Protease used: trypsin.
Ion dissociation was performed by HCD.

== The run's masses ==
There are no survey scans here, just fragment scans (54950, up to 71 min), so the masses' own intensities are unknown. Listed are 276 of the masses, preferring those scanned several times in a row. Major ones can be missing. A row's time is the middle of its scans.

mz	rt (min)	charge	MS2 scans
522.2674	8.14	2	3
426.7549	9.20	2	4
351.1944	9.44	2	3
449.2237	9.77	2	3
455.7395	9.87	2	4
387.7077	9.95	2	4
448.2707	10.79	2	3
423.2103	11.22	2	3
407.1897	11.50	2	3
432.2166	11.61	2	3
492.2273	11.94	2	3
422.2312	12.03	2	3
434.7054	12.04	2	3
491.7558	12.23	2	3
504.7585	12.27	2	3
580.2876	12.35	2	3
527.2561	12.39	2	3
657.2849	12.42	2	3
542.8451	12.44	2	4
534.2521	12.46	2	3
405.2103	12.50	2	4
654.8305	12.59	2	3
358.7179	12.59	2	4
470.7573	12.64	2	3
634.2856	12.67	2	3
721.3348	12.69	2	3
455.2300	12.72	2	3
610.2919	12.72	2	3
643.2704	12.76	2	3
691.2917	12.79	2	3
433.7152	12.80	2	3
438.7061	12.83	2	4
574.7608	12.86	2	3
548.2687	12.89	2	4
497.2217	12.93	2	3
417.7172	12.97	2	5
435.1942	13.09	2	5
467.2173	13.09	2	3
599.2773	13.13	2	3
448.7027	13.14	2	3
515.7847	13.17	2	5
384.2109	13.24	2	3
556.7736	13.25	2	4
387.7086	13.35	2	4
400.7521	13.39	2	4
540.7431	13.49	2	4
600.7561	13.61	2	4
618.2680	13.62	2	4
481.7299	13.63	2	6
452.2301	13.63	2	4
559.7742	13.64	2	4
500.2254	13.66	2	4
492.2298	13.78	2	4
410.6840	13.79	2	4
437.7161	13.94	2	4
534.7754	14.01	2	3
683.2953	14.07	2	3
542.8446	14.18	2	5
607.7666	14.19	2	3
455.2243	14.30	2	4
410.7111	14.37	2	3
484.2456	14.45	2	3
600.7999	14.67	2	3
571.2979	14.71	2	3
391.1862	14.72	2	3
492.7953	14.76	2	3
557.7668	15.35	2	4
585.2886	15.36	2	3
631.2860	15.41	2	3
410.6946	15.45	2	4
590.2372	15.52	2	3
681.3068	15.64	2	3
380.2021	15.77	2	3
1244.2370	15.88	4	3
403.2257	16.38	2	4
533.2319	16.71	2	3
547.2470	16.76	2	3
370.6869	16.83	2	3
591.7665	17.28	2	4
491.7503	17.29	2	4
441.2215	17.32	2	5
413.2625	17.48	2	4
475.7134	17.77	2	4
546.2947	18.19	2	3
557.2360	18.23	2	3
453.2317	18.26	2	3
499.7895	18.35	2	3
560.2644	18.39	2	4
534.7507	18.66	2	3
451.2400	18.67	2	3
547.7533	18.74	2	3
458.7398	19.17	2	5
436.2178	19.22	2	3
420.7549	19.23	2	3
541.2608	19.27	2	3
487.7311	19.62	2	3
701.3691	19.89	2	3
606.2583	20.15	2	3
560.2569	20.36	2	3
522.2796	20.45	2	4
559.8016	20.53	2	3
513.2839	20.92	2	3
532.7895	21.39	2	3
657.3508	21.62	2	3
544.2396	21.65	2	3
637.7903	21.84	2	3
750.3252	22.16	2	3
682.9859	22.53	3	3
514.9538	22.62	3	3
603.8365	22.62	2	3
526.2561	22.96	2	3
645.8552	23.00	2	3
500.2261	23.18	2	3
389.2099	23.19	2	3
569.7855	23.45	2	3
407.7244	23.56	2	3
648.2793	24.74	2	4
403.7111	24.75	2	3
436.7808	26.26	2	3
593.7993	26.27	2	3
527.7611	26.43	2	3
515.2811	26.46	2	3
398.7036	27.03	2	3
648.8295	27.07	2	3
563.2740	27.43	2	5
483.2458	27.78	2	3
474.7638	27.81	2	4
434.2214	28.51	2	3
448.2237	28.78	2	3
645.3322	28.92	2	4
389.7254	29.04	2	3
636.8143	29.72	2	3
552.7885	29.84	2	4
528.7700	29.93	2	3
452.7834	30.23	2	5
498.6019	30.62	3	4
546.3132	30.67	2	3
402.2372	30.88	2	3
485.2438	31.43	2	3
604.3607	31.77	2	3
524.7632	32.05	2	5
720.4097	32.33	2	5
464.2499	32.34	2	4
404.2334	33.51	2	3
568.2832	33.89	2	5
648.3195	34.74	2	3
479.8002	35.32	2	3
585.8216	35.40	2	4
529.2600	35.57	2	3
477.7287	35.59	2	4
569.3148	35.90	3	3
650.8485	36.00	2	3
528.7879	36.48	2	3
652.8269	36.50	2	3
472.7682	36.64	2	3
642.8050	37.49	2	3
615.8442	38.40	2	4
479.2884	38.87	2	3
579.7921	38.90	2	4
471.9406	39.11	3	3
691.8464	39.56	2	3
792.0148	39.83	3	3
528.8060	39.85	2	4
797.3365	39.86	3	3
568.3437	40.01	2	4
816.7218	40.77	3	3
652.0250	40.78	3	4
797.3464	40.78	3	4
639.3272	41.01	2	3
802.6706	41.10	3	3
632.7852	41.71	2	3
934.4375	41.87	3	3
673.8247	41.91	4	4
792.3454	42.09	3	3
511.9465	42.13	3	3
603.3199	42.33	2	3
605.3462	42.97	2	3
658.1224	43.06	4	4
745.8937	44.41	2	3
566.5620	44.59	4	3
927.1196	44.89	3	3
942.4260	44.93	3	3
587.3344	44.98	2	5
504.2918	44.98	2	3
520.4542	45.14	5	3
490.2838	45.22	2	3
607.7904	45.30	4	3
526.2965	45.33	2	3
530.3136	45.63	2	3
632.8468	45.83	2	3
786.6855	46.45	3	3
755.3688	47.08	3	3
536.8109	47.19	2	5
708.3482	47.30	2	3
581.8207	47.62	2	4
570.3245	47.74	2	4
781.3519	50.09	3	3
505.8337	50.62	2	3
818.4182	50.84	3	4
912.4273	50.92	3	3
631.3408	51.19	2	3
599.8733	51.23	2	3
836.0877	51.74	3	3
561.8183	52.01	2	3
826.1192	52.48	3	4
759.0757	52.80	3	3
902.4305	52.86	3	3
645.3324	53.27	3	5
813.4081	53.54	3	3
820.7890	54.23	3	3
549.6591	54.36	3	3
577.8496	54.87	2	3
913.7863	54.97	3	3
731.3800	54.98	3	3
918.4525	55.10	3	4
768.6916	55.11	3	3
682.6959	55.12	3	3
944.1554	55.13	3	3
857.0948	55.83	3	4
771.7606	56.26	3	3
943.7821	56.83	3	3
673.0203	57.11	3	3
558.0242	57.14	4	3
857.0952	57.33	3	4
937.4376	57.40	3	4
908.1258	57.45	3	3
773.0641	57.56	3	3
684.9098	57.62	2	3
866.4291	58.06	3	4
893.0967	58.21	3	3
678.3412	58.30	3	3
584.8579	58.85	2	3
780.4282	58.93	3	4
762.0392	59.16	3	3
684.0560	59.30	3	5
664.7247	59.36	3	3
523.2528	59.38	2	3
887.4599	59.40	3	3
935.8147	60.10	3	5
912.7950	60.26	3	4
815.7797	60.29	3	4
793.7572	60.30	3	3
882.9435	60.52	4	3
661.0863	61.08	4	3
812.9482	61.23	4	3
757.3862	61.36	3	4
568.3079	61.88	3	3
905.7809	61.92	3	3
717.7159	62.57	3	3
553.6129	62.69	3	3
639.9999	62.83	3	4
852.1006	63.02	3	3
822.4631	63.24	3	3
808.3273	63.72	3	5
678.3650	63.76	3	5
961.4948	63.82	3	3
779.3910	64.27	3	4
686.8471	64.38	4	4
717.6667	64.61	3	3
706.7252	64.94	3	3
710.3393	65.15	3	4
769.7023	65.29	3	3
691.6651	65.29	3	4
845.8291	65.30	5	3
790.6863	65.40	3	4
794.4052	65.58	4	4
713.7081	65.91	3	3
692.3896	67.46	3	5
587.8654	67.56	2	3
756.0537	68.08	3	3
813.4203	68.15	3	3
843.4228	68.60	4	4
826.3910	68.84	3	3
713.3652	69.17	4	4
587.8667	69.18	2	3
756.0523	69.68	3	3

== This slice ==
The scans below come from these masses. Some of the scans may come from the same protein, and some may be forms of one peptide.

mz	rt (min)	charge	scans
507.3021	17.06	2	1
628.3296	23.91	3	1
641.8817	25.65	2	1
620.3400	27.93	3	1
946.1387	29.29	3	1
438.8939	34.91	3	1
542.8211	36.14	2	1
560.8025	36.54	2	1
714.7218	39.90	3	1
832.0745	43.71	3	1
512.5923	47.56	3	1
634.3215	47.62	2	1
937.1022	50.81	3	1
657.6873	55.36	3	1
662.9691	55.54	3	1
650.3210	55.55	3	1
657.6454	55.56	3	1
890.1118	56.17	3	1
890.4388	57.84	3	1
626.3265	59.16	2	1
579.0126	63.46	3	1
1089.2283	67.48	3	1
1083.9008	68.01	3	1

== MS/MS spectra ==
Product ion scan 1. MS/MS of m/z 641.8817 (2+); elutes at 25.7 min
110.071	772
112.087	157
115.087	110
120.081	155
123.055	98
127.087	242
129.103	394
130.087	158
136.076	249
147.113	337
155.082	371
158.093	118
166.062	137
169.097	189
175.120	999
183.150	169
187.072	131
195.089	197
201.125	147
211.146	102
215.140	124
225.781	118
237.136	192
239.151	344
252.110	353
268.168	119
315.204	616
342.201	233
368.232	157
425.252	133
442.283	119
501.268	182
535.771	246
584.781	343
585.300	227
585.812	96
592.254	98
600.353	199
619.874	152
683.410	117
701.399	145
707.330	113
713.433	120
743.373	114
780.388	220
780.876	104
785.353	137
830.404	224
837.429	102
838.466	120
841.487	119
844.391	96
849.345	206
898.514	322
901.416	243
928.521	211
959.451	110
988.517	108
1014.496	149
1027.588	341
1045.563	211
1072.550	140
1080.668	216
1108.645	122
Annotated peaks: 175.120 (y1 +R) | 442.283 (y4 +GPL) | 600.353 (y6 +SA) | 713.433 (y7 +I) | 928.521 (y9 +NT) | 1027.588 (y10 +V) | 683.410 (b6) | 841.487 (b8 +SA) | 898.514 (b9 +G) | 1108.645 (b11 +PL) | 158.093 (y1-NH3) | 368.232 (y3-NH3) | 425.252 (y4-NH3) | 239.151 (b2-NH3) | 268.168 (internal GPL) | 112.087 (imm. R-NH3)
Best hit: VRVNTISAGPLR 95%

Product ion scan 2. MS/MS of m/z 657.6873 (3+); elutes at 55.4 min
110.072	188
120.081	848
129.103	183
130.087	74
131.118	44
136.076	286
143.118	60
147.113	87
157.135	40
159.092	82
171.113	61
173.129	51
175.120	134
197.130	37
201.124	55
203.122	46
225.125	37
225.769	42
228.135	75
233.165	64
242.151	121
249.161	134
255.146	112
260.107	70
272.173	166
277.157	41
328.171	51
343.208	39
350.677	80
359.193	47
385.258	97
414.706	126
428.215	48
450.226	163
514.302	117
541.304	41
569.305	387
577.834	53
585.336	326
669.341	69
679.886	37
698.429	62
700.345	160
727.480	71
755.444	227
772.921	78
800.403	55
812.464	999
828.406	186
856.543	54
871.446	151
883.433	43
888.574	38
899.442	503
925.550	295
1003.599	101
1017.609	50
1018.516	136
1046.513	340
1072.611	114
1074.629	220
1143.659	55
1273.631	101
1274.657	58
Annotated peaks: 175.120 (y1 +R) | 272.173 (y2 +P) | 385.258 (y3 +I) | 514.302 (y4 +E) | 585.336 (y5 +A) | 755.444 (y7 +GI) | 812.464 (y8 +G) | 925.550 (y9 +L) | 1072.611 (y10 +F) | 1143.659 (y11 +A) | 343.208 (b3 +RVS) | 569.305 (b5 +PE) | 700.345 (b6 +M) | 350.677 (b6++) | 828.406 (b7 +Q) | 414.706 (b7++) | 899.442 (b8 +A) | 450.226 (b8++) | 1046.513 (b9 +F) | 1273.631 (b12 +LGG) | 255.146 (y2-NH3) | 120.081 (b2-NH3++) | 871.446 (a8) | 1018.516 (a9) | 143.118 (internal LG-CO) | 171.113 (internal LG) | 228.135 (internal LGG) | 242.151 (internal GIA) | 260.107 (internal MQ)
Best hit: RVSPEMQAFLGGIAEIPR 99%

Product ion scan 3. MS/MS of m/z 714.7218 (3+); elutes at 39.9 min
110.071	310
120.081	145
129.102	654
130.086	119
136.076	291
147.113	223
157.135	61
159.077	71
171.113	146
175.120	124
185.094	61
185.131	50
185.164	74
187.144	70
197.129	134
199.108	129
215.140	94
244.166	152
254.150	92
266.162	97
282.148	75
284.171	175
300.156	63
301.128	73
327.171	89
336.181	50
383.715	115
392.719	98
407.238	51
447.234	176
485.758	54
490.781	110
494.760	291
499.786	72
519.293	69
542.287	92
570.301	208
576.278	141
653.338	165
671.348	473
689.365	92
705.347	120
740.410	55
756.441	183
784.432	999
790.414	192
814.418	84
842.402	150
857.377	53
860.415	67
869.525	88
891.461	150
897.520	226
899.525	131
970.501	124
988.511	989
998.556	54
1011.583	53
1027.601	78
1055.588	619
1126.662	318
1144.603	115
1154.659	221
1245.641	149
Annotated peaks: 147.113 (y1 +K) | 284.171 (y2 +H) | 447.234 (y3 +Y) | 576.278 (y4 +E) | 689.365 (y5 +I) | 790.414 (y6 +T) | 891.461 (y7 +T) | 988.511 (y8 +P) | 494.760 (y8++) | 1144.603 (y10 +GV) | 1245.641 (y11 +T) | 570.301 (b5) | 671.348 (b6 +T) | 336.181 (b6++) | 784.432 (b7 +I) | 392.719 (b7++) | 897.520 (b8 +I) | 998.556 (b9 +T) | 499.786 (b9++) | 1055.588 (b10 +G) | 1154.659 (b11 +V) | 129.102 (y1-H2O) | 130.086 (y1-NH3) | 266.162 (y2-H2O) | 970.501 (y8-H2O) | 485.758 (y8-H2O++) | 653.338 (b6-H2O) | 327.171 (b6-H2O++) | 383.715 (b7-H2O++) | 490.781 (b9-H2O++) | 519.293 (b10-H2O++) | 756.441 (a7) | 869.525 (a8) | 1126.662 (a11) | 157.135 (internal AL-CO) | 159.077 (internal TG) | 171.113 (internal PT-CO) | 185.131 (internal AL) | 187.144 (internal TI-CO) | 197.129 (internal VP) | 199.108 (internal PT) | 215.140 (internal TI) | 254.150 (internal GVP) | 282.148 (internal PTT-H2O) | 300.156 (internal PTT) | 301.128 (internal YH) | 542.287 (internal PTTIE) | 705.347 (internal PTTIEY) | 110.071 (imm. H) | 136.076 (imm. Y)
Best hit: RALNDTIITGVPTTIEYHK 99%

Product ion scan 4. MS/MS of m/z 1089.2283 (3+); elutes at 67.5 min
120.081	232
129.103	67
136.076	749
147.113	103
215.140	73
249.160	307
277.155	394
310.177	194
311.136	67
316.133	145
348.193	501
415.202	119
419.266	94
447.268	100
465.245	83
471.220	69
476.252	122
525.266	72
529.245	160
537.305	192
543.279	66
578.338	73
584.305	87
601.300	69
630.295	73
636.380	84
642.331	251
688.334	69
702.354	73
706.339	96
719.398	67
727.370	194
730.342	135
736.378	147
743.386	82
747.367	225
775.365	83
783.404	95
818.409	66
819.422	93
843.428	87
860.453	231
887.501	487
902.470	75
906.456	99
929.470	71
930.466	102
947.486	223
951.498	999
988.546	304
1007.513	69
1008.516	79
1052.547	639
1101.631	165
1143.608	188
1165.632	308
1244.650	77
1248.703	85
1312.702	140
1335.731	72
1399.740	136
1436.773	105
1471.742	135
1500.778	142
Annotated peaks: 147.113 (y1 +K) | 310.177 (y2 +Y) | 537.305 (y4 +NI) | 636.380 (y5 +V) | 783.404 (y6 +M(ox)) | 951.498 (y8 +PA) | 476.252 (y8++) | 1052.547 (y9 +T) | 1165.632 (y10 +L) | 1312.702 (y11 +F) | 1399.740 (y12 +S) | 1500.778 (y13 +T) | 277.155 (b2 +YI) | 348.193 (b3 +A) | 747.367 (b7) | 860.453 (b8 +I) | 947.486 (b9 +S) | 1143.608 (b11 +PV) | 1244.650 (b12 +T) | 129.103 (y1-H2O) | 887.501 (y8-CH4SO) | 988.546 (y9-CH4SO) | 1101.631 (y10-CH4SO) | 1248.703 (y11-CH4SO) | 1335.731 (y12-CH4SO) | 601.300 (b6-NH3) | 730.342 (b7-NH3) | 843.428 (b8-NH3) | 929.470 (b9-H2O) | 930.466 (b9-NH3) | 1471.742 (b15-H2O) | 249.160 (a2) | 215.140 (internal LT) | 316.133 (internal PAM(ox)) | 415.202 (internal PAM(ox)V) | 529.245 (internal PAM(ox)VN) | 543.279 (internal PVTGTS) | 642.331 (internal PAM(ox)VNI) | 120.081 (imm. F) | 136.076 (imm. Y)
Best hit: YIAVGNEISPVTGTSYLTSFLTPAM(ox)VNIYK 99%

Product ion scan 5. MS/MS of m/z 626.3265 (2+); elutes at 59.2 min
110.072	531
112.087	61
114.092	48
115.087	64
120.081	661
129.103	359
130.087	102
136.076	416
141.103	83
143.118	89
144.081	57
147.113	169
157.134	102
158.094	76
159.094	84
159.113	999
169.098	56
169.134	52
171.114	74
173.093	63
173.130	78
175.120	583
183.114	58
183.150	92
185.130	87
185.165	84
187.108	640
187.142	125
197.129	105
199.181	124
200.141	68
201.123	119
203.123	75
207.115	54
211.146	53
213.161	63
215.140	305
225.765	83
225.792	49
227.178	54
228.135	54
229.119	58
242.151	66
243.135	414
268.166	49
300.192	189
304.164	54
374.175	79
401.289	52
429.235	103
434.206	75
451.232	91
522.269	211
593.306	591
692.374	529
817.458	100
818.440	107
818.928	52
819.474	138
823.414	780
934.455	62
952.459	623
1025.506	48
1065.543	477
Annotated peaks: 175.120 (y1 +R) | 304.164 (y2 +E) | 451.232 (y3 +F) | 522.269 (y4 +A) | 593.306 (y5 +A) | 692.374 (y6 +V) | 823.414 (y7 +M) | 952.459 (y8 +E) | 1065.543 (y9 +L) | 187.108 (b2 +SV) | 300.192 (b3 +L) | 429.235 (b4 +E) | 158.094 (y1-NH3) | 434.206 (y3-NH3) | 934.455 (y8-H2O) | 169.098 (b2-H2O) | 159.113 (a2) | 143.118 (internal VA-CO) | 171.114 (internal VA) | 185.165 (internal VL-CO) | 213.161 (internal VL) | 215.140 (internal LE-CO) | 242.151 (internal VAA) | 243.135 (internal LE) | 374.175 (internal LEM) | 112.087 (imm. R-NH3) | 120.081 (imm. F)
Best hit: SVLEMVAAFER 99%

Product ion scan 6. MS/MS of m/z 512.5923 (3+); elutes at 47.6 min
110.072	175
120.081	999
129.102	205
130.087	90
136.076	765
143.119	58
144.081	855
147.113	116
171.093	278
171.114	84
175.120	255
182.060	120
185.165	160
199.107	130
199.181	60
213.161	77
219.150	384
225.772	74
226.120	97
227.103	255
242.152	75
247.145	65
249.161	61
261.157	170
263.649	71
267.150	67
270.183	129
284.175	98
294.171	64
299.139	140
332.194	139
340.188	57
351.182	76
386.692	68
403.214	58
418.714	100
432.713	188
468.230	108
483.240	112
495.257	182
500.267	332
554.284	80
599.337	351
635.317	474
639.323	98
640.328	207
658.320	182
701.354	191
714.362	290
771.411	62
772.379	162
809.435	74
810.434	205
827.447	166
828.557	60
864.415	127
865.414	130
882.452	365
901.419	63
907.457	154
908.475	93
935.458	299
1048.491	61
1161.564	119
Annotated peaks: 175.120 (y1 +R) | 635.317 (y5) | 772.379 (y6 +H) | 386.692 (y6++) | 901.419 (y7 +E) | 1048.491 (y8 +F) | 1161.564 (y9 +L) | 247.145 (b2 +FV) | 219.150 (a2) | 242.152 (internal AGL) | 483.240 (internal HPFT) | 110.072 (imm. H) | 120.081 (imm. F)
Best hit: FVAGLFEHPFTDR 99%
Probably co-isolated: RHPYFYAPELLYYANK (4+, m/z 512.01): 147.113 (y1) | 261.157 (y2) | 294.171 (b2) | 332.194 (y3) | 495.257 (y4) | 554.284 (b4) | 658.320 (y5) | 701.354 (b5) | 771.411 (y6) | 864.415 (b6) | 935.458 (b7)

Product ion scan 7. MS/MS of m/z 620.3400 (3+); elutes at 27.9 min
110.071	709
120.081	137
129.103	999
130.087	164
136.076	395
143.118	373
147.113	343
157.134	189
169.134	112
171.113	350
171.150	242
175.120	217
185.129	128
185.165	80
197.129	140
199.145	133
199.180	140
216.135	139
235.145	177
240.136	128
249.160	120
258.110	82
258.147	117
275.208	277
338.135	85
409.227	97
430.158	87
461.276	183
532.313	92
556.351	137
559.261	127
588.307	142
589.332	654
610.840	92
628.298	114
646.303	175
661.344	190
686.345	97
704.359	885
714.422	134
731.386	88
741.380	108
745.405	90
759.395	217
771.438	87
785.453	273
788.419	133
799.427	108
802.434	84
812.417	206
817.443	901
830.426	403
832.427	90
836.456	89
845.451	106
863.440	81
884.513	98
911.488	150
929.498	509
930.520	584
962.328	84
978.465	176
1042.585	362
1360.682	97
Annotated peaks: 147.113 (y1 +K) | 275.208 (y2 +K) | 461.276 (y4 +GE) | 532.313 (y5 +A) | 589.332 (y6 +G) | 704.359 (y7 +D) | 817.443 (y8 +L) | 409.227 (y8++) | 930.520 (y9 +I) | 1360.682 (y13) | 788.419 (y15++ +SK) | 171.113 (b2 +VA) | 830.426 (b8) | 929.498 (b9 +V) | 1042.585 (b10 +I) | 129.103 (y1-H2O) | 130.087 (y1-NH3) | 258.147 (y5-NH3++) | 686.345 (y7-H2O) | 799.427 (y8-H2O) | 836.456 (y16-NH3++) | 812.417 (b8-H2O) | 911.488 (b9-H2O) | 143.118 (a2) | 802.434 (a8) | 157.134 (internal AI-CO) | 185.129 (internal AI) | 216.135 (internal SK) | 258.110 (internal AGE)
Best hit: VAISKDDTVILDGAGEKK 99%

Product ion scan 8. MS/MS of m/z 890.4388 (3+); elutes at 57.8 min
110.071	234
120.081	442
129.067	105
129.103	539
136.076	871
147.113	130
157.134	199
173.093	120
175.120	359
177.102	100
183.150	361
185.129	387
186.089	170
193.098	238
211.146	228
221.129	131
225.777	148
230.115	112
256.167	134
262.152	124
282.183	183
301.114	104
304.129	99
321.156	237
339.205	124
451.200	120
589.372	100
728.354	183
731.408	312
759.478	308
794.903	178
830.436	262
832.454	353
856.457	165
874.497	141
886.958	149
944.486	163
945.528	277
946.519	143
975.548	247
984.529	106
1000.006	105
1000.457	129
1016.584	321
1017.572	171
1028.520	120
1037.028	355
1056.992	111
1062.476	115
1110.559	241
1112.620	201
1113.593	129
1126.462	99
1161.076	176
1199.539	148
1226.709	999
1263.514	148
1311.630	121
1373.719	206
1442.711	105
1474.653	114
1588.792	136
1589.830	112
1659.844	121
Annotated peaks: 175.120 (y1 +R) | 262.152 (y2 +S) | 589.372 (y5 +TLI) | 759.478 (y7 +GL) | 874.497 (y8 +N(deam)) | 975.548 (y9 +T) | 1112.620 (y10 +H) | 1373.719 (y12 +FN) | 1588.792 (y14 +SQ) | 794.903 (y14++) | 1659.844 (y15 +A) | 830.436 (y15++) | 886.958 (y16++ +I) | 944.486 (y17++ +D) | 1037.028 (y19++ +GQ) | 1110.559 (y20++ +F) | 1161.076 (y21++ +T) | 129.067 (b2 +GA) | 186.089 (b3 +G) | 1000.006 (y18-NH3++) | 1028.520 (y19-NH3++) | 157.134 (internal IA-CO) | 185.129 (internal IA) | 301.114 (internal GQD) | 110.071 (imm. H) | 120.081 (imm. F) | 136.076 (imm. Y)
Best hit: GAGYTFGQDIASQFNHTN(deam)GLTLISR 99%

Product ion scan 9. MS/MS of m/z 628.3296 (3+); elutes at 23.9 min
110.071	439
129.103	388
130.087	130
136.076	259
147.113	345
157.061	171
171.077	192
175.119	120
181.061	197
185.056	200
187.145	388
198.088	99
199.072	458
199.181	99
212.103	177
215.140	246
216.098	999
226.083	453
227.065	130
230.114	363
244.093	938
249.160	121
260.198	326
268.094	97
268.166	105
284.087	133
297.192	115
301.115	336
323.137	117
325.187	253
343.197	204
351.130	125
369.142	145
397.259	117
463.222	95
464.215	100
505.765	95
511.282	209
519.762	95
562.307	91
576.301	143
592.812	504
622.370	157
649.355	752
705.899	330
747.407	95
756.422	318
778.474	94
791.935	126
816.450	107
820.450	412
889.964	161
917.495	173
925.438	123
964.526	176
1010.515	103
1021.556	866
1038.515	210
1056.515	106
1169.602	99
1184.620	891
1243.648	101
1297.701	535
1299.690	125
Annotated peaks: 147.113 (y1 +K) | 260.198 (y2 +L) | 397.259 (y3 +H) | 622.370 (y5 +PQ) | 778.474 (y6 +R) | 964.526 (y8 +GE) | 1021.556 (y9 +G) | 511.282 (y9++) | 1184.620 (y10 +Y) | 592.812 (y10++) | 1297.701 (y11 +L) | 649.355 (y11++) | 705.899 (y12++ +I) | 756.422 (y13++ +T) | 791.935 (y14++ +A) | 820.450 (y15++ +G) | 244.093 (b2 +NE) | 301.115 (b3 +G) | 129.103 (y1-H2O) | 130.087 (y1-NH3) | 226.083 (b2-H2O) | 227.065 (b2-NH3) | 284.087 (b3-NH3) | 216.098 (a2) | 187.145 (internal TI-CO) | 212.103 (internal GAT-H2O) | 215.140 (internal TI) | 230.114 (internal GAT) | 343.197 (internal GATI) | 110.071 (imm. H) | 136.076 (imm. Y)
Best hit: NEGATILYGGERPQHLK 99%

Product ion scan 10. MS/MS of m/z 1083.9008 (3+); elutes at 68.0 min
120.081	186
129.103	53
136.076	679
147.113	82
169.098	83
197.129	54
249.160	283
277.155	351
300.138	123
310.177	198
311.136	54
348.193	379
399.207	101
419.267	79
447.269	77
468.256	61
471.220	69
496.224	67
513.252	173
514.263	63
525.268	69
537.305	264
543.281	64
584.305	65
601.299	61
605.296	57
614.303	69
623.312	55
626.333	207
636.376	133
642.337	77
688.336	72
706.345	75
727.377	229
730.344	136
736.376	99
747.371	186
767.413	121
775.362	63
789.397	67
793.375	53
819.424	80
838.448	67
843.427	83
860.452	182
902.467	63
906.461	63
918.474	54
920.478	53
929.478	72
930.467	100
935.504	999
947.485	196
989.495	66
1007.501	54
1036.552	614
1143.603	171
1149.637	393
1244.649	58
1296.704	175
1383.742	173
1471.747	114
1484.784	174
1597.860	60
Against scan 4, the neutral mass is about 15.98 Da lighter. The peaks in common include that scan's b8, b9, b11, b12, y1, y2, y4 and y5. Shifted by that mass, divided by the ion's charge: scan 4's y6 to 767.413, y8 to 935.504, y8++ to 468.256, y9 to 1036.552, y10 to 1149.637.
Annotated peaks: 147.113 (y1 +K) | 310.177 (y2 +Y) | 537.305 (y4 +NI) | 636.376 (y5 +V) | 767.413 (y6 +M) | 838.448 (y7 +A) | 935.504 (y8 +P) | 468.256 (y8++) | 1036.552 (y9 +T) | 1149.637 (y10 +L) | 1296.704 (y11 +F) | 1383.742 (y12 +S) | 1484.784 (y13 +T) | 1597.860 (y14 +L) | 277.155 (b2 +YI) | 348.193 (b3 +A) | 747.371 (b7) | 860.452 (b8 +I) | 947.485 (b9 +S) | 1143.603 (b11 +PV) | 1244.649 (b12 +T) | 129.103 (y1-H2O) | 918.474 (y8-NH3) | 601.299 (b6-NH3) | 730.344 (b7-NH3) | 843.427 (b8-NH3) | 929.478 (b9-H2O) | 930.467 (b9-NH3) | 1471.747 (b15-H2O) | 249.160 (a2) | 169.098 (internal PA) | 197.129 (internal PV) | 300.138 (internal PAM) | 399.207 (internal PAMV) | 513.252 (internal PAMVN) | 543.281 (internal PVTGTS) | 626.333 (internal PAMVNI) | 120.081 (imm. F) | 136.076 (imm. Y)
Best hit: YIAVGNEISPVTGTSYLTSFLTPAMVNIYK 99%

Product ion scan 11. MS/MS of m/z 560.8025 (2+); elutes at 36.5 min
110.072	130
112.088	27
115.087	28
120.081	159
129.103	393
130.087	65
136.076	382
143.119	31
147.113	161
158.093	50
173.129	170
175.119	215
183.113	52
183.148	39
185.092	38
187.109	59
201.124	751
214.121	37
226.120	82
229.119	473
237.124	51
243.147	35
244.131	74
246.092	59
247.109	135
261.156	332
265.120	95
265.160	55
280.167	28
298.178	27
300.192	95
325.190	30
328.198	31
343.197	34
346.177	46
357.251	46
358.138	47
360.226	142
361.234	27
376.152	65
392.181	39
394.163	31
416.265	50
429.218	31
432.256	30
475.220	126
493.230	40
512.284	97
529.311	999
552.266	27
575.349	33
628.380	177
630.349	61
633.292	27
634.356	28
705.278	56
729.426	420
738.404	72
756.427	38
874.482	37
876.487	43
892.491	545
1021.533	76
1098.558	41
Annotated peaks: 175.119 (y1 +R) | 432.256 (y4 +SIG) | 529.311 (y5 +P) | 265.160 (y5++) | 628.380 (y6 +V) | 729.426 (y7 +T) | 892.491 (y8 +Y) | 1021.533 (y9 +E) | 229.119 (b2 +VE) | 392.181 (b3 +Y) | 493.230 (b4 +T) | 158.093 (y1-NH3) | 328.198 (y3-NH3) | 512.284 (y5-NH3) | 874.482 (y8-H2O) | 475.220 (b4-H2O) | 201.124 (a2) | 185.092 (internal PS) | 237.124 (internal YT-CO) | 247.109 (internal YT-H2O) | 265.120 (internal YT) | 280.167 (internal TVP-H2O) | 298.178 (internal TVP) | 376.152 (internal EYT-H2O) | 394.163 (internal EYT) | 112.088 (imm. R-NH3) | 136.076 (imm. Y)
Best hit: VEYTVPSIGR 99%

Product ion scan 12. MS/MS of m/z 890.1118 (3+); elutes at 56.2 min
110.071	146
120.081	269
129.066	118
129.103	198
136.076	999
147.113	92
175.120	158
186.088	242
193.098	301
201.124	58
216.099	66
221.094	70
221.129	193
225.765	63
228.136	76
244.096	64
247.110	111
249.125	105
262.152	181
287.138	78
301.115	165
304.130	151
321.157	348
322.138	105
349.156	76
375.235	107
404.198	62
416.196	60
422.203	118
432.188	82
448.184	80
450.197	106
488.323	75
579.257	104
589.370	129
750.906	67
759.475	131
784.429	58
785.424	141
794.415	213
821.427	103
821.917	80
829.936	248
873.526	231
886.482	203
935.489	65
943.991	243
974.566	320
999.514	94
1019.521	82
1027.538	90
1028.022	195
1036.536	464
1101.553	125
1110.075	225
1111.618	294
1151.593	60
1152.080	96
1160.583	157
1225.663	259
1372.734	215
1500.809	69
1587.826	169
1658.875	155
Relative to scan 8, the neutral mass is about 0.98 Da lighter. Shared peaks include that scan's b2, b3, y1, y2, y5 and y7. Shifted by that mass: that scan's y8 to 873.526, y9 to 974.566, y10 to 1111.618, y12 to 1372.734, y14 to 1587.826.
Annotated peaks: 175.120 (y1 +R) | 262.152 (y2 +S) | 375.235 (y3 +I) | 488.323 (y4 +L) | 589.370 (y5 +T) | 759.475 (y7 +GL) | 873.526 (y8 +N) | 974.566 (y9 +T) | 1111.618 (y10 +H) | 1225.663 (y11 +N) | 1372.734 (y12 +F) | 1500.809 (y13 +Q) | 750.906 (y13++) | 1587.826 (y14 +S) | 794.415 (y14++) | 1658.875 (y15 +A) | 829.936 (y15++) | 886.482 (y16++ +I) | 943.991 (y17++ +D) | 1036.536 (y19++ +GQ) | 1110.075 (y20++ +F) | 1160.583 (y21++ +T) | 129.066 (b2 +GA) | 186.088 (b3 +G) | 349.156 (b4 +Y) | 450.197 (b5 +T) | 785.424 (y14-H2O++) | 821.427 (y15-NH3++) | 935.489 (y17-NH3++) | 999.514 (y18-NH3++) | 1027.538 (y19-H2O++) | 1028.022 (y19-NH3++) | 1101.553 (y20-NH3++) | 1151.593 (y21-H2O++) | 1152.080 (y21-NH3++) | 432.188 (b5-H2O) | 579.257 (b6-H2O) | 321.157 (a4) | 422.203 (a5) | 193.098 (internal GY-CO) | 201.124 (internal IS) | 216.099 (internal SQ) | 221.094 (internal GY) | 221.129 (internal TF-CO) | 244.096 (internal QD) | 249.125 (internal TF) | 287.138 (internal ASQ) | 301.115 (internal GQD) | 448.184 (internal FGQD) | 110.071 (imm. H) | 120.081 (imm. F) | 136.076 (imm. Y)
Best hit: GAGYTFGQDIASQFNHTNGLTLISR 99%

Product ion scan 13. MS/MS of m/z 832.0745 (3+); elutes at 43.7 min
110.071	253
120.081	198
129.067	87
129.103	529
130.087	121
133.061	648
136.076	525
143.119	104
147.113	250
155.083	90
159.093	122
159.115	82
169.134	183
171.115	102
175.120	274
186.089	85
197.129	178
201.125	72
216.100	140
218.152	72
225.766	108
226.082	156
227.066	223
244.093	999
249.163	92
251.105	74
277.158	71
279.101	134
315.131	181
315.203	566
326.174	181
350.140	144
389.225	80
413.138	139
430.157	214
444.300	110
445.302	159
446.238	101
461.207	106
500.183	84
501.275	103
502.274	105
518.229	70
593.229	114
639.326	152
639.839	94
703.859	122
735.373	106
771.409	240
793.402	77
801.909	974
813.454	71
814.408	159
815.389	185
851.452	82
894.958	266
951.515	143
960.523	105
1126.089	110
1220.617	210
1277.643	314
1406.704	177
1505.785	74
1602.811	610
Annotated peaks: 960.523 (y7) | 1220.617 (y9 +PY) | 1277.643 (y10 +G) | 639.326 (y10++) | 1406.704 (y11 +E) | 703.859 (y11++) | 1602.811 (y13 +PV) | 801.909 (y13++) | 851.452 (y14++ +V) | 894.958 (y15++ +S) | 951.515 (y16++ +I) | 244.093 (b2 +DQ) | 315.131 (b3 +A) | 430.157 (b4 +D) | 593.229 (b5 +Y) | 815.389 (y6-NH3) | 793.402 (y13-NH3++) | 226.082 (b2-H2O) | 227.066 (b2-NH3) | 413.138 (b4-NH3) | 216.100 (a2) | 155.083 (internal GP) | 169.134 (internal VP-CO) | 197.129 (internal VP) | 201.125 (internal IS) | 326.174 (internal PVE) | 446.238 (internal GPYK) | 110.071 (imm. H) | 136.076 (imm. Y)
Best hit: DQADYISVPVEGPYKPPHYRY 99%

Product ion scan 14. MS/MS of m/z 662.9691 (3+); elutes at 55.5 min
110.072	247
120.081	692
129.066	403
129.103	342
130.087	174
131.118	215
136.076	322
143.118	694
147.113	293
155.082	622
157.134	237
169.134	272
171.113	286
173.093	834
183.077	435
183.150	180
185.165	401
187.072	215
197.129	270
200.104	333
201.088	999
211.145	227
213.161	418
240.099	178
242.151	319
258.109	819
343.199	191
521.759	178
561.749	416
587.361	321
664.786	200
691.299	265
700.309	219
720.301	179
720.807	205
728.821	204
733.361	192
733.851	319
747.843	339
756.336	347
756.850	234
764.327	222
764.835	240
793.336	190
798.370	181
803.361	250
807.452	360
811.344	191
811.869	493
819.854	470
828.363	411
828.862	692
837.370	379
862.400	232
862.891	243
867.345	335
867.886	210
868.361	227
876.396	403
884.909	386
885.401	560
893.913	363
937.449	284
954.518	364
Annotated peaks: 837.370 (y13++) | 893.913 (y14++ +I) | 201.088 (b2 +EA) | 700.309 (b11++) | 756.850 (b12++ +L) | 885.401 (b14++ +QE) | 200.104 (y2-H2O) | 764.327 (y12-H2O++) | 764.835 (y12-NH3++) | 828.363 (y13-H2O++) | 828.862 (y13-NH3++) | 884.909 (y14-H2O++) | 183.077 (b2-H2O) | 691.299 (b11-H2O++) | 747.843 (b12-H2O++) | 811.869 (b13-H2O++) | 876.396 (b14-H2O++) | 173.093 (a2) | 120.081 (imm. F)
Best hit: EAIQEQMDRFILQEQA with a calcium ion in place of two protons (+37.947 Da) (unlocalised) 40%; alternatively something unlisted 60%

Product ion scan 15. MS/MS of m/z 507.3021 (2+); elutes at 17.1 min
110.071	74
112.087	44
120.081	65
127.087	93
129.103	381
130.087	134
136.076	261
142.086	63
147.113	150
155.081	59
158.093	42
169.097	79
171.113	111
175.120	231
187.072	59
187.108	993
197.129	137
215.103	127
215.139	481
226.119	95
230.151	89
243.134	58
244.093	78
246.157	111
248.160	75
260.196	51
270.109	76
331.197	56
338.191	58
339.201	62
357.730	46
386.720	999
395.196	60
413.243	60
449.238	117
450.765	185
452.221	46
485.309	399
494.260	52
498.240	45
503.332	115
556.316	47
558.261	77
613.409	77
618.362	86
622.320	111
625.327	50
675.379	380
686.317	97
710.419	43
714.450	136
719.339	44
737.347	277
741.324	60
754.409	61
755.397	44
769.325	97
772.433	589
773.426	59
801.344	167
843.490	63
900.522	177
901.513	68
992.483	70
Annotated peaks: 147.113 (y1 +K) | 260.196 (y2 +L) | 485.309 (y4 +PQ) | 613.409 (y5 +K) | 714.450 (y6 +T) | 357.730 (y6++) | 843.490 (y7 +E) | 900.522 (y8 +G) | 450.765 (y8++) | 171.113 (b2 +LG) | 754.409 (b7) | 129.103 (y1-H2O) | 130.087 (y1-NH3) | 413.243 (y7-H2O++)
Best hit: LGETKPQLK 99%
Probably co-isolated: DVDGAYM(ox)TK (2+, m/z 508.22): 215.103 (b2) | 248.160 (y2) | 395.196 (y3) | 558.261 (y4) | 686.317 (y6) | 801.344 (y7)

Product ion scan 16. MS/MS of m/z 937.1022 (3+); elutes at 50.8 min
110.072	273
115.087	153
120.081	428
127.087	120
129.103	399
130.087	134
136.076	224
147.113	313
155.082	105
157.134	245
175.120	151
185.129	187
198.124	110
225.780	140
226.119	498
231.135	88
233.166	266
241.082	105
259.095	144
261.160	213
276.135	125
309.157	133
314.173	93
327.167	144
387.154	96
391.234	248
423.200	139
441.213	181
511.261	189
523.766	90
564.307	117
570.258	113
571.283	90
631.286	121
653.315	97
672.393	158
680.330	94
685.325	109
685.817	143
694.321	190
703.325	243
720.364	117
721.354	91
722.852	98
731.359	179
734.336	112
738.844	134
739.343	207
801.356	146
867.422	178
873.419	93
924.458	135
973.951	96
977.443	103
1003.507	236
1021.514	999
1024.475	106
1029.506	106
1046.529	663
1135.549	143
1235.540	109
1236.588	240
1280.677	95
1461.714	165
Annotated peaks: 147.113 (y1 +K) | 391.234 (y3 +PF) | 720.364 (y6 +NNT) | 867.422 (y7 +F) | 924.458 (y8 +G) | 1021.514 (y9 +P) | 511.261 (y9++) | 1135.549 (y10 +N) | 1236.588 (y11 +T) | 1461.714 (y13 +PQ) | 731.359 (y13++) | 185.129 (b2 +AL) | 314.173 (b3 +E) | 571.283 (b5 +EQ) | 734.336 (b6 +Y) | 129.103 (y1-H2O) | 130.087 (y1-NH3) | 1003.507 (y9-H2O) | 722.852 (y13-NH3++) | 157.134 (a2) | 127.087 (internal PG-CO) | 155.082 (internal PG) | 198.124 (internal PQ-CO) | 226.119 (internal PQ) | 241.082 (internal EE-H2O) | 259.095 (internal EE) | 309.157 (internal PQT-H2O) | 327.167 (internal PQT) | 387.154 (internal EEQ) | 441.213 (internal PQTN) | 631.286 (internal PGFNNT) | 120.081 (imm. F) | 136.076 (imm. Y)
Best hit: ALEEQYGGEEELPQTNPGFNNTPFK 99%

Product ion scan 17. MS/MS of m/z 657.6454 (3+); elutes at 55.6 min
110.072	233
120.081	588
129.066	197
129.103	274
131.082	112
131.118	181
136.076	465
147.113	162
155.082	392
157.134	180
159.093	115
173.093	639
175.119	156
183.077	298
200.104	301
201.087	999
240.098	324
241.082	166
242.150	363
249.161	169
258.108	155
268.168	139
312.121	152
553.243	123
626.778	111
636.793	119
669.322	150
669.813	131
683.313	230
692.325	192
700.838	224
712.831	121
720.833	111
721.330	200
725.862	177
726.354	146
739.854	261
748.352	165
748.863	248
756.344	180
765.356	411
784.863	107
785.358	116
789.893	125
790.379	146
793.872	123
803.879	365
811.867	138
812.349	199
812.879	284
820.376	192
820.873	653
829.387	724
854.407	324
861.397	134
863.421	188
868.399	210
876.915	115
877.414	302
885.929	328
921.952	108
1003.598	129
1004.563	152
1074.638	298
Annotated peaks: 1004.563 (y8) | 700.838 (y11++ +QMD(na)) | 765.356 (y12++ +E) | 829.387 (y13++ +Q) | 885.929 (y14++ +I) | 201.087 (b2 +EA) | 692.325 (b11++) | 748.863 (b12++ +L) | 877.414 (b14++ +QE) | 200.104 (y2-H2O) | 756.344 (y12-H2O++) | 820.376 (y13-H2O++) | 820.873 (y13-NH3++) | 876.915 (y14-H2O++) | 183.077 (b2-H2O) | 553.243 (b9-H2O++) | 626.778 (b10-H2O++) | 683.313 (b11-H2O++) | 739.854 (b12-H2O++) | 803.879 (b13-H2O++) | 868.399 (b14-H2O++) | 173.093 (a2) | 240.098 (internal QE-H2O) | 242.150 (internal IQ) | 258.108 (internal QE) | 120.081 (imm. F)
Best hit: EAIQEQMDRFILQEQA plus a sodium ion in place of a proton (+21.982 Da), site not determined 90%

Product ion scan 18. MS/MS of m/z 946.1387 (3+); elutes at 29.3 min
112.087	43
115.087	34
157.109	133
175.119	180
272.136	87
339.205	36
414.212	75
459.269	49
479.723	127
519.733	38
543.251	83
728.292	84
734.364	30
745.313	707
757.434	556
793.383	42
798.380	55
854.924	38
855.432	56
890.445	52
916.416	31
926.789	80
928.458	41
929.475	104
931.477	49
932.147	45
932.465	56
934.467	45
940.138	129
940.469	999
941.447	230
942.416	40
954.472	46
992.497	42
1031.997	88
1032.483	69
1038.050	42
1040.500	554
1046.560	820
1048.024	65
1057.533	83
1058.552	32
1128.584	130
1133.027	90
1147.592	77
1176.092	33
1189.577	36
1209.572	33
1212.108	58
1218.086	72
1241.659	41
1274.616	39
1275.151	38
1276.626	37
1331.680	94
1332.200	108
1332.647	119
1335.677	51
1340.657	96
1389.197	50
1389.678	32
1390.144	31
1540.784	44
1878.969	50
Annotated peaks: 175.119 (y1 +R) | 459.269 (y4 +GIN) | 757.434 (y7 +ANL) | 929.475 (y9 +GD) | 1057.533 (y10 +Q) | 1128.584 (y11 +A) | 1241.659 (y12 +L) | 1540.784 (y15 +GNQ) | 1878.969 (y18 +PLQ) | 1046.560 (y20++ +GR) | 1147.592 (y22++ +SD) | 1212.108 (y23++ +E) | 1276.626 (y24++ +E) | 1340.657 (y25++ +Q) | 414.212 (b3 +RQE) | 543.251 (b4 +E) | 745.313 (b6 +SD) | 479.723 (b8++ +GR) | 734.364 (b13++) | 798.380 (b14++ +Q) | 854.924 (b15++ +L) | 890.445 (b16++ +A) | 954.472 (b17++ +Q) | 1040.500 (b19++ +GD) | 1133.027 (b21++ +AN) | 1189.577 (b22++ +L) | 1218.086 (b23++ +G) | 1274.616 (b24++ +I) | 157.109 (y1-H2O) | 272.136 (y2-NH3) | 855.432 (y8-NH3) | 931.477 (y18-NH3++) | 1038.050 (y20-NH3++) | 728.292 (b6-NH3) | 519.733 (b9-NH3++) | 1031.997 (b19-NH3++) | 1209.572 (b23-NH3++) | 940.138 (p-H2O+++) | 940.469 (p-NH3+++) | 339.205 (internal PLQ) | 112.087 (imm. R-NH3)
Best hit: RQEESDGRPLQGNQLAQGDANLGINR 99%

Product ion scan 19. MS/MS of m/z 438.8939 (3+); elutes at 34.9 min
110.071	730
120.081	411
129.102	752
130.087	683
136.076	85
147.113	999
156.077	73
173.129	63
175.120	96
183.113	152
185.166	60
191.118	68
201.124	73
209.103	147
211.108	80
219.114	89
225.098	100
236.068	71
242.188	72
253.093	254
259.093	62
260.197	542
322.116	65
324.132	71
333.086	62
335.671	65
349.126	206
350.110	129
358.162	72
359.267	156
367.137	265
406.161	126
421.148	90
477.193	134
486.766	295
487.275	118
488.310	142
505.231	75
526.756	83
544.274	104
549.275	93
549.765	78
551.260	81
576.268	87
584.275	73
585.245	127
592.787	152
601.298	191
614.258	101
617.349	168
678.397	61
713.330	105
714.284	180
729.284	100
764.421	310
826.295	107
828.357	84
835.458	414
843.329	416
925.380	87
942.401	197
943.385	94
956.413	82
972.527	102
Annotated peaks: 147.113 (y1 +K) | 260.197 (y2 +L) | 359.267 (y3 +V) | 488.310 (y4 +E) | 617.349 (y5 +E) | 764.421 (y6 +F) | 835.458 (y7 +A) | 972.527 (y8 +H) | 486.766 (y8++) | 544.274 (y9++ +D) | 601.298 (y10++ +N) | 551.260 (b5) | 956.413 (b8 +FEE) | 129.102 (y1-H2O) | 130.087 (y1-NH3) | 242.188 (y2-H2O) | 592.787 (y10-NH3++) | 211.108 (b2-NH3) | 576.268 (b10-NH3++) | 191.118 (internal AF-CO) | 209.103 (internal HA) | 219.114 (internal AF) | 225.098 (internal DH-CO) | 253.093 (internal DH) | 259.093 (internal EE) | 324.132 (internal DHA) | 358.162 (internal EEV) | 367.137 (internal NDH) | 406.161 (internal FEE) | 505.231 (internal FEEV) | 110.071 (imm. H) | 120.081 (imm. F)
Best hit: LNDHAFEEVLK 99%

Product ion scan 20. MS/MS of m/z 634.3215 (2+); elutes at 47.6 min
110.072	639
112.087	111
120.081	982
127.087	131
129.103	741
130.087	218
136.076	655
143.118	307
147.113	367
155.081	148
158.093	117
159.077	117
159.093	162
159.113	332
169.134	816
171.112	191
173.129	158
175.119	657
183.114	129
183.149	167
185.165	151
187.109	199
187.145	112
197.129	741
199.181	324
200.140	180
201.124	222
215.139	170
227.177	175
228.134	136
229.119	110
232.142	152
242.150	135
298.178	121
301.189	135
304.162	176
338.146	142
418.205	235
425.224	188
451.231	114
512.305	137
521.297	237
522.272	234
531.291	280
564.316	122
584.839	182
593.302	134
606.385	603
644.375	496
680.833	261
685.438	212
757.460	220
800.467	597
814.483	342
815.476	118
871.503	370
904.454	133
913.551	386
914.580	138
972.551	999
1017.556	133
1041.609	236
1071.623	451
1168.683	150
Against scan 5, this peptide measures about 15.99 Da heavier. Recurring here: scan 5's b2, y1, y2, y3, y4 and y5.
Annotated peaks: 175.119 (y1 +R) | 304.162 (y2 +E) | 451.231 (y3 +F) | 522.272 (y4 +A) | 593.302 (y5 +A) | 187.109 (b2 +SV) | 158.093 (y1-NH3) | 904.454 (y8-CH4SO) | 159.113 (a2) | 112.087 (imm. R-NH3) | 120.081 (imm. F)
Best hit: SVLEM(ox)VAAFER 99%
Probably co-isolated: VPVTNILLGEGR (2+, m/z 634.37): 197.129 (b2) | 232.142 (y2) | 418.205 (y4) | 531.291 (y5) | 644.375 (y6) | 757.460 (y7) | 871.503 (y8) | 972.551 (y9) | 1071.623 (y10)

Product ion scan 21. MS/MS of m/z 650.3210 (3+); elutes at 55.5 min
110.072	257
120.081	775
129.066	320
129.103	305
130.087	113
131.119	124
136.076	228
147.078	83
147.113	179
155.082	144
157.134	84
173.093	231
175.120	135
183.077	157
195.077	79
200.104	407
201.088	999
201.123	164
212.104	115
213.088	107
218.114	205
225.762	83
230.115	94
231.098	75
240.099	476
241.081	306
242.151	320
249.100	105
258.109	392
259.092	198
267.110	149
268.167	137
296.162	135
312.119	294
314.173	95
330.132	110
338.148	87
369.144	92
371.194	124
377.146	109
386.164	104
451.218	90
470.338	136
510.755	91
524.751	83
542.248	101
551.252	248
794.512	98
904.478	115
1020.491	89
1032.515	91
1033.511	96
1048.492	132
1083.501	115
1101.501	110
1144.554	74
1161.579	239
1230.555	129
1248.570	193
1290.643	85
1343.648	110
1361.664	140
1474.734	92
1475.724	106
Annotated peaks: 218.114 (y2 +QA) | 201.088 (b2 +EA) | 314.173 (b3 +I) | 1101.501 (b9) | 551.252 (b9++) | 1248.570 (b10 +F) | 1361.664 (b11 +I) | 1474.734 (b12 +L) | 200.104 (y2-H2O) | 330.132 (y3-NH3) | 183.077 (b2-H2O) | 296.162 (b3-H2O) | 1083.501 (b9-H2O) | 542.248 (b9-H2O++) | 1230.555 (b10-H2O) | 1343.648 (b11-H2O) | 173.093 (a2) | 371.194 (internal IQE) | 120.081 (imm. F)
Best hit: EAIQEQMDRFILQEQA 90%

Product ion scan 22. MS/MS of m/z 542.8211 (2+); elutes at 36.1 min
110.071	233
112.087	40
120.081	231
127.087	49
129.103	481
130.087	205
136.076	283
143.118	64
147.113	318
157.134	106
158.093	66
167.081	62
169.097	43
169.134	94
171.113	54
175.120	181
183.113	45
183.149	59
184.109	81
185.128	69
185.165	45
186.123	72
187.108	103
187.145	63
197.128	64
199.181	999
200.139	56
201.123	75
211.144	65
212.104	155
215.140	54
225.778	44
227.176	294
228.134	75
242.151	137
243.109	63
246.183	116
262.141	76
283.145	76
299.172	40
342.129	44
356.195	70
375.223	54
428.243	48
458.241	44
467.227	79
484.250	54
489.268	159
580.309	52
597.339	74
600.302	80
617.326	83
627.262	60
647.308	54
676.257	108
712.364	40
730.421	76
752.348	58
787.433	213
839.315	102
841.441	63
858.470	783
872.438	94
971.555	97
Annotated peaks: 147.113 (y1 +K) | 262.141 (y2 +D) | 375.223 (y3 +L) | 489.268 (y4 +N) | 617.326 (y5 +Q) | 787.433 (y7 +GL) | 858.470 (y8 +A) | 971.555 (y9 +I) | 227.176 (b2 +II) | 129.103 (y1-H2O) | 130.087 (y1-NH3) | 600.302 (y5-NH3) | 841.441 (y8-NH3) | 199.181 (a2) | 143.118 (internal GL-CO) | 157.134 (internal IA-CO) | 171.113 (internal GL) | 185.128 (internal IA) | 200.139 (internal NL-CO) | 228.134 (internal NL) | 242.151 (internal LQ) | 243.109 (internal QN) | 299.172 (internal GLQ) | 356.195 (internal LQN)
Best hit: IIAGLQNLDK 99%

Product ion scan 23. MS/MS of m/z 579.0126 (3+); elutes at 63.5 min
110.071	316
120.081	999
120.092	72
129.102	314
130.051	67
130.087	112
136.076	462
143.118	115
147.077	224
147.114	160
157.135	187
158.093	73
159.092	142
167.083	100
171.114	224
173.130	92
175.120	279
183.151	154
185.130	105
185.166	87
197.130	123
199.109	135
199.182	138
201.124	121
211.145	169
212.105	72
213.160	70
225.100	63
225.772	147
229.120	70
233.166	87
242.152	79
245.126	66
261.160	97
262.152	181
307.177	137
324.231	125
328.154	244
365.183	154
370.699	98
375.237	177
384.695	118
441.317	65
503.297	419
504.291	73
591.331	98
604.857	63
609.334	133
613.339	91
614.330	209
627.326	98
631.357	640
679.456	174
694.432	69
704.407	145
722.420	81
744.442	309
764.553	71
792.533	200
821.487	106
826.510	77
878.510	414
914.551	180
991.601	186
Annotated peaks: 175.120 (y1 +R) | 262.152 (y2 +S) | 375.237 (y3 +L) | 503.297 (y4 +Q) | 631.357 (y5 +Q) | 744.442 (y6 +L) | 914.551 (y8 +GL) | 185.130 (b2 +AL) | 609.334 (b6) | 722.420 (b7 +L) | 821.487 (b8 +V) | 878.510 (b9 +G) | 991.601 (b10 +L) | 158.093 (y1-NH3) | 245.126 (y2-NH3) | 613.339 (y5-H2O) | 614.330 (y5-NH3) | 307.177 (y5-H2O++) | 504.291 (b5-H2O) | 591.331 (b6-H2O) | 704.407 (b7-H2O) | 157.135 (a2) | 694.432 (a7) | 143.118 (internal GL-CO) | 171.114 (internal GL) | 173.130 (internal LS-CO) | 185.166 (internal LV-CO) | 201.124 (internal LS) | 213.160 (internal LV) | 225.100 (internal SH) | 242.152 (internal LQ) | 110.071 (imm. H)
Best hit: ALLSHSLVGLLQQLSR 99%

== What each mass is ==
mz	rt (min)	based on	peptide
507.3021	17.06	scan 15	LGETKPQLK
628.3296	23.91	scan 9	NEGATILYGGERPQHLK
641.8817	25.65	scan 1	VRVNTISAGPLR
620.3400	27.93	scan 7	VAISKDDTVILDGAGEKK
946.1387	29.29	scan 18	RQEESDGRPLQGNQLAQGDANLGINR
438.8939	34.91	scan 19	LNDHAFEEVLK
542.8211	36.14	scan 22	IIAGLQNLDK
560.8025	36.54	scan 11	VEYTVPSIGR
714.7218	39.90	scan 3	RALNDTIITGVPTTIEYHK
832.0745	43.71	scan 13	DQADYISVPVEGPYKPPHYRY
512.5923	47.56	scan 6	FVAGLFEHPFTDR
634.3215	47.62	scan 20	SVLEM(ox)VAAFER
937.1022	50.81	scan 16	ALEEQYGGEEELPQTNPGFNNTPFK
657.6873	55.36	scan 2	RVSPEMQAFLGGIAEIPR
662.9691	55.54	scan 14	EAIQEQMDRFILQEQA + a calcium ion in place of two protons (+37.947 Da) (site open) (only a guess)
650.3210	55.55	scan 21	EAIQEQMDRFILQEQA
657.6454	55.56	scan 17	EAIQEQMDRFILQEQA plus a sodium ion in place of a proton (+21.982 Da), site not determined
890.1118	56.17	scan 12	GAGYTFGQDIASQFNHTNGLTLISR
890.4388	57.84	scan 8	GAGYTFGQDIASQFNHTN(deam)GLTLISR
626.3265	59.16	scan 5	SVLEMVAAFER
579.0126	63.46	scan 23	ALLSHSLVGLLQQLSR
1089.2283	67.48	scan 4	YIAVGNEISPVTGTSYLTSFLTPAM(ox)VNIYK
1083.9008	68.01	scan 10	YIAVGNEISPVTGTSYLTSFLTPAMVNIYK